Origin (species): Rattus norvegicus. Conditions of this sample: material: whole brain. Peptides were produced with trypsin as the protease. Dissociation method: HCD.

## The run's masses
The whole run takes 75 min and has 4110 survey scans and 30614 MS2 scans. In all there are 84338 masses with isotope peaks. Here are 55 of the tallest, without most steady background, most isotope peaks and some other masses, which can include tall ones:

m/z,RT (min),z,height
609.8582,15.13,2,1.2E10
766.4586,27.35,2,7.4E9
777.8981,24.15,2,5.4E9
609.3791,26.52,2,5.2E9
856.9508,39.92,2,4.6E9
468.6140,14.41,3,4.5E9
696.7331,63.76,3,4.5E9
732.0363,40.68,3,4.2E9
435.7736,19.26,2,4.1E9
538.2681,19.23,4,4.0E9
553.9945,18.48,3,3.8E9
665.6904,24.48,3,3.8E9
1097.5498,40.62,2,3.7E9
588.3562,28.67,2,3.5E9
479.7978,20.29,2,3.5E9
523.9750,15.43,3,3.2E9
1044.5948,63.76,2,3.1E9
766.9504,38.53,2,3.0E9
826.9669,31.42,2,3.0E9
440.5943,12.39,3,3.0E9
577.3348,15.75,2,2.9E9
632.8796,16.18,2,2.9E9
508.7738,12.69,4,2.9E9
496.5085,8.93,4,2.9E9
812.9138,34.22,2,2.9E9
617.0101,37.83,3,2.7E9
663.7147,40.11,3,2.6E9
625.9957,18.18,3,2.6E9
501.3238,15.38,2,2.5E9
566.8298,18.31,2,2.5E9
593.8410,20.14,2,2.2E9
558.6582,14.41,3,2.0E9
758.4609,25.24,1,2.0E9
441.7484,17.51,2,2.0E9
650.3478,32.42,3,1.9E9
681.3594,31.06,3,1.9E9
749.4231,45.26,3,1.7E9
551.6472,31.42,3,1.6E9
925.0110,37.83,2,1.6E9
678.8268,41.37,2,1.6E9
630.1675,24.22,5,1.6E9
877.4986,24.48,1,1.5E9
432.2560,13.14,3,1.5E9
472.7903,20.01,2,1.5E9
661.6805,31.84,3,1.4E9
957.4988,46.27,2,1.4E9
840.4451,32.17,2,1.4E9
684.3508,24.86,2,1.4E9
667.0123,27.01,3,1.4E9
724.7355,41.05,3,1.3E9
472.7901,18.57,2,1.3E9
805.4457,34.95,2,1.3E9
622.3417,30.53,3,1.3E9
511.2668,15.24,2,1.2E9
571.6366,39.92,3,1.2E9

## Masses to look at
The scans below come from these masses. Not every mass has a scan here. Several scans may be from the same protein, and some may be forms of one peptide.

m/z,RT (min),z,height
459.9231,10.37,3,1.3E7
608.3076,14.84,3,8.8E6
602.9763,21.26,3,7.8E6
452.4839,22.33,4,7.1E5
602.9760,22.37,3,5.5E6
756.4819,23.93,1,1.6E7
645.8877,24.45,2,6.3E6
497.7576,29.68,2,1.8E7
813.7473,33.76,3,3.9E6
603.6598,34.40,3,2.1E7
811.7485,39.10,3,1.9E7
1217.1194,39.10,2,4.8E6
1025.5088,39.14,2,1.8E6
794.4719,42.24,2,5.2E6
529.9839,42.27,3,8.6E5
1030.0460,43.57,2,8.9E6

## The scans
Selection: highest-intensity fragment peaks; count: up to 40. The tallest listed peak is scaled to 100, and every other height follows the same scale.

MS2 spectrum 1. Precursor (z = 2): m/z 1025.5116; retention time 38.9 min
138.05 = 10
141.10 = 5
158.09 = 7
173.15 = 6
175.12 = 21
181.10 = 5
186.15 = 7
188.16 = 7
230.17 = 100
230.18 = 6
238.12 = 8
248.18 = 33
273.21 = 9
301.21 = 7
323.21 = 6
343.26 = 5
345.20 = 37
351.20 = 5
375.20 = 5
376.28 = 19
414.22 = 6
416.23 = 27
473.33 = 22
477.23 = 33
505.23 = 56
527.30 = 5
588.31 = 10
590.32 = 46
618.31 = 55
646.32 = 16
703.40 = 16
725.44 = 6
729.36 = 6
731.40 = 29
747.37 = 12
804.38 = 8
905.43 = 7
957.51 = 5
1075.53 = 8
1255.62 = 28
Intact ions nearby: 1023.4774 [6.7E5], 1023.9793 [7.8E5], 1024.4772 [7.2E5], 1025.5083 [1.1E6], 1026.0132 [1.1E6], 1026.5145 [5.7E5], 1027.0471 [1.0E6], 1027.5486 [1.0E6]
Peak assignments: 175.12 y1+ +R; 375.20 y3+ +AE; 588.31 y5+ +NV; 804.38 y7+ +SE; 905.43 y8+ +T; 1075.53 y10+ +GI; 345.20 b1+ +(tmt)-D; 505.23 b2+ +C(cam); 618.31 b3+ +L; 731.40 b4+ +I; 158.09 y1-NH3+; 1255.62 y12-CH4SO+; 477.23 a2+; 590.32 a3+; 703.40 a4+; 230.17 tag ion
Potential peptides:
- (tmt)-DC(cam)LIPM(ox)GITSENVAER, secure

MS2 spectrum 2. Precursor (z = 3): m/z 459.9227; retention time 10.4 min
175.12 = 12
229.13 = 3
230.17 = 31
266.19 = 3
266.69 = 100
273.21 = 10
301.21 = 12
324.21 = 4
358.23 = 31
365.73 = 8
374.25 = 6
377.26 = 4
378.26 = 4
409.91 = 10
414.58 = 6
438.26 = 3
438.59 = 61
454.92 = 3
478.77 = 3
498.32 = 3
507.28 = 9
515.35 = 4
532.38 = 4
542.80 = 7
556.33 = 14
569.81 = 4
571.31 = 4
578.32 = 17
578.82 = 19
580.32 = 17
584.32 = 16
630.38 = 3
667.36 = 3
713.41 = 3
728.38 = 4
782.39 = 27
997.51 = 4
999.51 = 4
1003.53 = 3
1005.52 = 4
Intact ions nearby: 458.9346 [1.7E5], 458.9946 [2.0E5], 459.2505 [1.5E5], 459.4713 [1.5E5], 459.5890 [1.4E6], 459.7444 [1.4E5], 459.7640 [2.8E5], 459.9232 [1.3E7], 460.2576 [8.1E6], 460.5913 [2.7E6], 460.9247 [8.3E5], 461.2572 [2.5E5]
Peak assignments: 175.12 y1+ +R; 532.38 y2+ +K(tmt); 266.69 y2++; 324.21 y3++ +D; 301.21 b1+ +(tmt)-A; 358.23 b2+ +G; 584.32 b4+ +PE; 515.35 y2-NH3+; 630.38 y3-NH3+; 667.36 b5-CH4SO+; 782.39 b6-CH4SO+; 273.21 a1+; 556.33 a4+; 438.59 parent-CH4SO+++; 230.17 tag ion
Potential peptides:
- (tmt)-AGPEM(ox)DK(tmt)R, secure

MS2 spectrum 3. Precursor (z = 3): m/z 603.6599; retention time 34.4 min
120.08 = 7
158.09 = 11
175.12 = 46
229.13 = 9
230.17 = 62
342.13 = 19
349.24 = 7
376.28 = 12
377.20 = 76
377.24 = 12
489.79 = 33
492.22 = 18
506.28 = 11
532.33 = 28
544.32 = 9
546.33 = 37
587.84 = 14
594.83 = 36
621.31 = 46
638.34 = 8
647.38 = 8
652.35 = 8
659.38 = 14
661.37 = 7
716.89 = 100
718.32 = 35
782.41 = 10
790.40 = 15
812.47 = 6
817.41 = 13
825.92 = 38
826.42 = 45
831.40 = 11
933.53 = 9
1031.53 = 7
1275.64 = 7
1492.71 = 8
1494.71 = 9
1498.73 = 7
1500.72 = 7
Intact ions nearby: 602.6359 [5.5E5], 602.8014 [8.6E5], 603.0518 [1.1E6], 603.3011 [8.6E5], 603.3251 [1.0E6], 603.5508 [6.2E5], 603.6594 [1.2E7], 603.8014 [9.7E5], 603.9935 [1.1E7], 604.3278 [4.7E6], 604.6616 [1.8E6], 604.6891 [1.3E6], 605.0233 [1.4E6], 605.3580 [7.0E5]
Peak assignments: 175.12 y1+ +R; 377.20 y3+ +MA; 492.22 y4+ +D; 718.32 y6+ +PE; 831.40 y7+ +L; 594.83 y8++ +K(tmt); 652.35 y9++ +D; 377.24 b1+ +(tmt)-F; 506.28 b2+ +E; 621.31 b3+ +D; 489.79 b4++ +K(tmt); 546.33 b5++ +L; 659.38 b7++ +PE; 716.89 b8++ +D; 782.41 b9++ +M; 158.09 y1-NH3+; 229.13 y2-NH3+; 349.24 a1+; 342.13 PED internal; 120.08 immonium F; 230.17 tag ion
Potential peptides:
- (tmt)-FEDK(tmt)LPEDMAR, secure

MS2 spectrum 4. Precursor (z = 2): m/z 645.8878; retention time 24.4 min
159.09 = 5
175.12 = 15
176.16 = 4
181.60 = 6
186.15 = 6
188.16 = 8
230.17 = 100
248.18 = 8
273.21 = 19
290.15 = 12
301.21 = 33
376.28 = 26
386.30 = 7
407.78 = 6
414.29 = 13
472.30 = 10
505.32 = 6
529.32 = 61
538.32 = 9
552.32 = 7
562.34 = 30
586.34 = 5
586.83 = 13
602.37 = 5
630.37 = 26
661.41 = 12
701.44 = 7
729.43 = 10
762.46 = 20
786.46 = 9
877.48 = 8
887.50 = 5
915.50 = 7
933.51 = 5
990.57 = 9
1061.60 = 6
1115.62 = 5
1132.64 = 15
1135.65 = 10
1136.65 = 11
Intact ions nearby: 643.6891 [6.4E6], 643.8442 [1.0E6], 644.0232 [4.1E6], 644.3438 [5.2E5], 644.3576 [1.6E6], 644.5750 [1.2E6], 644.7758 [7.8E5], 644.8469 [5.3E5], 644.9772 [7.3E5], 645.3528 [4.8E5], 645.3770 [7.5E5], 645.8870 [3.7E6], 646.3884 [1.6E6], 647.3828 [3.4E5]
Peak assignments: 376.28 y1+ +K(tmt); 505.32 y2+ +E; 562.34 y3+ +G; 661.41 y4+ +V; 762.46 y5+ +T; 877.48 y6+ +D; 990.57 y7+ +L; 301.21 b1+ +(tmt)-A; 414.29 b2+ +L; 529.32 b3+ +D; 630.37 b4+ +T; 729.43 b5+ +V; 786.46 b6+ +G; 915.50 b7+ +E; 273.21 a1+; 386.30 a2+; 602.37 a4+; 701.44 a5+; 887.50 a7+; 230.17 tag ion
Potential peptides:
- (tmt)-ALDTVGEK(tmt), secure

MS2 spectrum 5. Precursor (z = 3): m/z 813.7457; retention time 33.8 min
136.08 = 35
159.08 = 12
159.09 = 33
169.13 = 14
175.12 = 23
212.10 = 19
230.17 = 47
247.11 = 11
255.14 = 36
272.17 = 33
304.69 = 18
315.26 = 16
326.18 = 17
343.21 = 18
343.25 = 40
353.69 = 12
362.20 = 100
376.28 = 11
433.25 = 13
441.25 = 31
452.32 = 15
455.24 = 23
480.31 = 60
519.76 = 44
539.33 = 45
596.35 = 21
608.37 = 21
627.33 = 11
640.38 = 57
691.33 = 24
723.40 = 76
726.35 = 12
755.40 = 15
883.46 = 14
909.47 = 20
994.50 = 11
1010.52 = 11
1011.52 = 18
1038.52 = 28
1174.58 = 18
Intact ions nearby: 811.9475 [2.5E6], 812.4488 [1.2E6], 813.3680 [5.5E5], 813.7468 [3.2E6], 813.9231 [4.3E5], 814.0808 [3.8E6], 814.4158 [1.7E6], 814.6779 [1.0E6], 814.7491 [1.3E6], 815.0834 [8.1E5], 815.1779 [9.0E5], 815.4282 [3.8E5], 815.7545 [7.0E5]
Peak assignments: 175.12 y1+ +R; 726.35 y8+; 691.33 b5+; 627.33 b5-CH4SO+; 883.46 b7-H2O+; 1011.52 b9-H2O+; 230.17 tag ion
Potential peptides:
- (tmt)-M(ox)ADGAPLAGVRGGLSDGEGPPGGR, uncertain
- (tmt)-PHTGTGPVSTASSLGNDGDAGRR, outside chance

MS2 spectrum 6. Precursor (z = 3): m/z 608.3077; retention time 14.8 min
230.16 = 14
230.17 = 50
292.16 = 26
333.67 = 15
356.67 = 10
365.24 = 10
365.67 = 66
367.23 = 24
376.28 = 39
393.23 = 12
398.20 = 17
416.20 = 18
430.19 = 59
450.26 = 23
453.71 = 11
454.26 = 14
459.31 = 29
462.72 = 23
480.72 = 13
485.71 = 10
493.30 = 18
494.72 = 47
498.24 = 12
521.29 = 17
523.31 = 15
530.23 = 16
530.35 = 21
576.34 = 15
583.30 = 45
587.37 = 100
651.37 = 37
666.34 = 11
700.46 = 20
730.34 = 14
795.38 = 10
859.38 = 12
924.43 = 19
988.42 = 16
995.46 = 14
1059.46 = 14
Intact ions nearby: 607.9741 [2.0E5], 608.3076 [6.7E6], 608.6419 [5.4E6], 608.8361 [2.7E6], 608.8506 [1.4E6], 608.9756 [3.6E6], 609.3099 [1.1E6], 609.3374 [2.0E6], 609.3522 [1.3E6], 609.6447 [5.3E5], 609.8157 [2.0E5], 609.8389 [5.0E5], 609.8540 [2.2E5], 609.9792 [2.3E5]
Peak assignments: 376.28 y1+ +K(tmt); 523.31 y2+ +M(ox); 651.37 y4+ +GA; 367.23 b1+ +(tmt)-H; 454.26 b2+ +S; 583.30 b3+ +E; 292.16 b3++; 730.34 b4+ +M(ox); 365.67 b4++; 859.38 b5+ +E; 430.19 b5++; 988.42 b6+ +E; 494.72 b6++; 1059.46 b7+ +A; 530.23 b7++; 459.31 y2-CH4SO+; 530.35 y3-CH4SO+; 576.34 y3-H2O+; 587.37 y4-CH4SO+; 700.46 y5-CH4SO+; 666.34 b4-CH4SO+; 356.67 b4-H2O++; 795.38 b5-CH4SO+; 924.43 b6-CH4SO+; 485.71 b6-H2O++; 995.46 b7-CH4SO+; 230.17 tag ion
Potential peptides:
- (tmt)-HSEM(ox)EEAIGAM(ox)K(tmt), secure

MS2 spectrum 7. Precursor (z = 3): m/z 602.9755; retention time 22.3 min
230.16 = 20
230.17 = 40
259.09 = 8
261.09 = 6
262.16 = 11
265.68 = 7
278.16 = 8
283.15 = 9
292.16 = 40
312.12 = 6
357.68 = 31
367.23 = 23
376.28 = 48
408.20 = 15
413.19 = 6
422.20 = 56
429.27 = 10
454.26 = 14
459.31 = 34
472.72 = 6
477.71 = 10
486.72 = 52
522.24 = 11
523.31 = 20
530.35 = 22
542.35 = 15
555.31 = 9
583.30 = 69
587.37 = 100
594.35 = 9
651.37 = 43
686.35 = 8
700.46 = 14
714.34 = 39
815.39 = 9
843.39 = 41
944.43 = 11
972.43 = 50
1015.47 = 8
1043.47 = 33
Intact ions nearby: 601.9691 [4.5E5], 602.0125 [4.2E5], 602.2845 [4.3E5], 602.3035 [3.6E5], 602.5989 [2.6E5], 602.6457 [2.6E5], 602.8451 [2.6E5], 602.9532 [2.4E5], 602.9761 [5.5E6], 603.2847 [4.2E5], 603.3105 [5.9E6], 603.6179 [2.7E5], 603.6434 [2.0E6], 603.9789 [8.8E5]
Relative to scan 6, this peptide measures about 16.00 Da lighter. The peaks in common include that scan's b1+, b2+, b3+, b3++, y1+, y2+ and y4+. Shifted by that mass, divided by the ion's charge: scan 6's b4+ to 714.34, b4++ to 357.68, b5+ to 843.39, b5++ to 422.20, b6+ to 972.43.
Peak assignments: 376.28 y1+ +K(tmt); 523.31 y2+ +M(ox); 262.16 y2++; 594.35 y3+ +A; 651.37 y4+ +G; 367.23 b1+ +(tmt)-H; 454.26 b2+ +S; 583.30 b3+ +E; 292.16 b3++; 714.34 b4+ +M; 357.68 b4++; 843.39 b5+ +E; 422.20 b5++; 972.43 b6+ +E; 486.72 b6++; 1043.47 b7+ +A; 522.24 b7++; 459.31 y2-CH4SO+; 230.16 y2-CH4SO++; 530.35 y3-CH4SO+; 587.37 y4-CH4SO+; 700.46 y5-CH4SO+; 283.15 b3-H2O++; 413.19 b5-H2O++; 477.71 b6-H2O++; 555.31 a3+; 686.35 a4+; 815.39 a5+; 944.43 a6+; 1015.47 a7+; 259.09 EE internal; 261.09 EM internal; 230.17 tag ion
Potential peptides:
- (tmt)-HSEMEEAIGAM(ox)K(tmt), secure

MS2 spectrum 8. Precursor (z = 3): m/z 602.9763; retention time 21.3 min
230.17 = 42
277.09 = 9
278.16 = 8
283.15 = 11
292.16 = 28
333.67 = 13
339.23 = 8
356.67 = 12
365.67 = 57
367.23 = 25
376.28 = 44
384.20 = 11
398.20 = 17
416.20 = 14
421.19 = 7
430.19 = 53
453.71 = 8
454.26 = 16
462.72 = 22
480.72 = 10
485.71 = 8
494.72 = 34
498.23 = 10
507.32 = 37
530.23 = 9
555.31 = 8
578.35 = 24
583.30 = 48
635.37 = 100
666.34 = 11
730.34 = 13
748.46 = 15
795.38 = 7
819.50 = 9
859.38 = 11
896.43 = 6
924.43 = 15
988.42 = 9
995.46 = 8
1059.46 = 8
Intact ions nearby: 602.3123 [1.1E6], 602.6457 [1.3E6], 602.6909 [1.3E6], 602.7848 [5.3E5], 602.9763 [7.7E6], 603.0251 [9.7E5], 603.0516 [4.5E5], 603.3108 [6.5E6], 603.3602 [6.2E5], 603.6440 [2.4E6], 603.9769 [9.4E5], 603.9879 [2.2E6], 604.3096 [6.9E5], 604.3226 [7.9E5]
Same precursor as scan 7. A modification may sit on another residue here, which would move the fragments between the two sites. The peaks in common include that scan's b1+, b2+, b3+, b3++ and y1+.
Peak assignments: 376.28 y1+ +K(tmt); 507.32 y2+ +M; 578.35 y3+ +A; 635.37 y4+ +G; 748.46 y5+ +I; 819.50 y6+ +A; 367.23 b1+ +(tmt)-H; 454.26 b2+ +S; 583.30 b3+ +E; 292.16 b3++; 730.34 b4+ +M(ox); 365.67 b4++; 859.38 b5+ +E; 430.19 b5++; 988.42 b6+ +E; 494.72 b6++; 1059.46 b7+ +A; 530.23 b7++; 283.15 b3-H2O++; 666.34 b4-CH4SO+; 356.67 b4-H2O++; 795.38 b5-CH4SO+; 421.19 b5-H2O++; 924.43 b6-CH4SO+; 485.71 b6-H2O++; 995.46 b7-CH4SO+; 339.23 a1+; 555.31 a3+; 277.09 EM(ox) internal; 230.17 tag ion
Potential peptides:
- (tmt)-HSEM(ox)EEAIGAMK(tmt), secure

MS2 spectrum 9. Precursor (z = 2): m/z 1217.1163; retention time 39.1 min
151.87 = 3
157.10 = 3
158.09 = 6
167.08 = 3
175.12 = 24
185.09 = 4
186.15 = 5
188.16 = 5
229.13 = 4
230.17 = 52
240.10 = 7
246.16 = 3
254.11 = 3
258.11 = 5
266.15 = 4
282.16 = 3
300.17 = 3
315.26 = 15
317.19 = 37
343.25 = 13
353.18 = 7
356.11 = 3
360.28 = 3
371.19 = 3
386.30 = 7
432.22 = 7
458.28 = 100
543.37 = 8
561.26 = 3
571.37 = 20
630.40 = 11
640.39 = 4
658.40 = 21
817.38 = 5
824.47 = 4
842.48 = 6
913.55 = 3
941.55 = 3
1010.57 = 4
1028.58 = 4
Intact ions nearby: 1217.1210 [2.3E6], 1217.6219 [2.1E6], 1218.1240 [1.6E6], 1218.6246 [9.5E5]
Peak assignments: 175.12 y1+ +R; 246.16 y2+ +A; 317.19 y3+ +A; 432.22 y4+ +D; 561.26 y5+ +E; 817.38 y7+ +QQ; 343.25 b1+ +(tmt)-L; 458.28 b2+ +D; 571.37 b3+ +L; 658.40 b4+ +S; 842.48 b6+ +PS; 941.55 b7+ +V; 1028.58 b8+ +S; 158.09 y1-NH3+; 229.13 y2-NH3+; 300.17 y3-NH3+; 640.39 b4-H2O+; 824.47 b6-H2O+; 1010.57 b8-H2O+; 315.26 a1+; 543.37 a3+; 630.40 a4+; 913.55 a7+; 157.10 SP-CO internal; 167.08 SP-H2O internal; 185.09 SP internal; 240.10 EQ-H2O internal; 258.11 EQ internal; 371.19 SPSV internal; 230.17 tag ion
Potential peptides:
- (tmt)-LDLSPSVSVATSTEQQEDAAR, secure

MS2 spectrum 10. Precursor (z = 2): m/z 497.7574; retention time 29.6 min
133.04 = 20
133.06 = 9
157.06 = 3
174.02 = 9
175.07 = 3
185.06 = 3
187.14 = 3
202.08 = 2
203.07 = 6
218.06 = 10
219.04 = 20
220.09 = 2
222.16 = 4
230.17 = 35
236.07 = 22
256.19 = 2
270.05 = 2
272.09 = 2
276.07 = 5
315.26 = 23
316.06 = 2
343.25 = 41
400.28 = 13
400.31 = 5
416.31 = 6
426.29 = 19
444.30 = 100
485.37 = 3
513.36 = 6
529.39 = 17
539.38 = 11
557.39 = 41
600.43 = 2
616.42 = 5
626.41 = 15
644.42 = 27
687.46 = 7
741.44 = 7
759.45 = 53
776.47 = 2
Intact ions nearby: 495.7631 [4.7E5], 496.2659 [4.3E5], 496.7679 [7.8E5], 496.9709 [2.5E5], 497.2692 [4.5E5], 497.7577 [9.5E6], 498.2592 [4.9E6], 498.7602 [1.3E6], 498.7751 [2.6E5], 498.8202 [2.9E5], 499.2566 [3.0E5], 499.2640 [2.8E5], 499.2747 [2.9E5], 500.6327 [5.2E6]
Peak assignments: 236.07 y2+ +C(cam)G; 343.25 b1+ +(tmt)-I; 444.30 b2+ +T; 557.39 b3+ +I; 644.42 b4+ +S; 759.45 b5+ +D; 218.06 y2-H2O+; 426.29 b2-H2O+; 539.38 b3-H2O+; 626.41 b4-H2O+; 741.44 b5-H2O+; 315.26 a1+; 416.31 a2+; 529.39 a3+; 616.42 a4+; 175.07 SD-CO internal; 185.06 SD-H2O internal; 203.07 SD internal; 276.07 DC(cam) internal; 133.04 immonium C(cam); 230.17 tag ion
Potential peptides:
- (tmt)-ITISDC(cam)G, probable
- (tmt)-LTISDC(cam)G, outside chance

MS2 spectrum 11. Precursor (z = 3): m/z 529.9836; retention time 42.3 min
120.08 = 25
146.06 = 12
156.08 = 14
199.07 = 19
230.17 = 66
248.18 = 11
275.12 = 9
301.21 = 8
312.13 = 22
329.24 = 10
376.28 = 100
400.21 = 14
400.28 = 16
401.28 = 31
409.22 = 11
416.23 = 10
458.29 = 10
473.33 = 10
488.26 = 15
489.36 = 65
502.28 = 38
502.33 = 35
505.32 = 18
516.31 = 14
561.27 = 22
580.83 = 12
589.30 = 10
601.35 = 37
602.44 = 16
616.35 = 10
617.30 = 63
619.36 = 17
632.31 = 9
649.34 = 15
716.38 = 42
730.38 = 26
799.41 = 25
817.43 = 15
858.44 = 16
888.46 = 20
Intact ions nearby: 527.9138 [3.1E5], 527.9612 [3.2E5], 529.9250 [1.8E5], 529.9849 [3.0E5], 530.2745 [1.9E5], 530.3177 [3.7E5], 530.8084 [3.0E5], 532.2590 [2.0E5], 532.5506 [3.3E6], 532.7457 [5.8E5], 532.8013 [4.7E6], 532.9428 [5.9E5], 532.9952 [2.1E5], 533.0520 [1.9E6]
Peak assignments: 376.28 y1+ +K(tmt); 489.36 y2+ +L; 602.44 y3+ +I; 488.26 b2+ +(tmt)-EE; 617.30 b3+ +E; 730.38 b4+ +L; 858.44 b5+ +Q; 589.30 a3+; 230.17 tag ion
Potential peptides:
- (tmt)-EEELQQILK(tmt), secure

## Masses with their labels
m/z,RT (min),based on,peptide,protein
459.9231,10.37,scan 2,(tmt)-AGPEM(ox)DK(tmt)R,Cnot1
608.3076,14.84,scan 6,(tmt)-HSEM(ox)EEAIGAM(ox)K(tmt),Cdc42bpb
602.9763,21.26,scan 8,(tmt)-HSEM(ox)EEAIGAMK(tmt),Cdc42bpb
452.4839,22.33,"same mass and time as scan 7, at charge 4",(tmt)-HSEMEEAIGAM(ox)K(tmt),Cdc42bpb
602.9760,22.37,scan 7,(tmt)-HSEMEEAIGAM(ox)K(tmt),Cdc42bpb
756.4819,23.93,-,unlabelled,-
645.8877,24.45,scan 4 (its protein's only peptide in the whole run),(tmt)-ALDTVGEK(tmt),Uxt (rests on one peptide)
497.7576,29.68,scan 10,(tmt)-ITISDC(cam)G,Ppia
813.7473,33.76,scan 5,(tmt)-M(ox)ADGAPLAGVRGGLSDGEGPPGGR (uncertain),"Sv2a, if the peptide is right"
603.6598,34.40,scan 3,(tmt)-FEDK(tmt)LPEDMAR,Cdc42bpb
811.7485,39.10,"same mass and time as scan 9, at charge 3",(tmt)-LDLSPSVSVATSTEQQEDAAR,Cdc42bpb
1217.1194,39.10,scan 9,(tmt)-LDLSPSVSVATSTEQQEDAAR,Cdc42bpb
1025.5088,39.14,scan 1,(tmt)-DC(cam)LIPM(ox)GITSENVAER,Acaa1a (or a close relative)
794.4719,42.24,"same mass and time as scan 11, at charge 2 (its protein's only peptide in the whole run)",(tmt)-EEELQQILK(tmt),Mnat1 (rests on one peptide)
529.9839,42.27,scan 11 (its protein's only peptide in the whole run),(tmt)-EEELQQILK(tmt),Mnat1 (rests on one peptide)
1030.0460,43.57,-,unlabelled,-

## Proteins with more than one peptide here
- Scans 3, 6, 7, 8 and 9: 3 peptides of Serine/threonine-protein kinase MRCK beta (Cdc42bpb, Q7TT49). These scans cover residues 168-178, 748-759 and 981-1001 of its 1713 residues.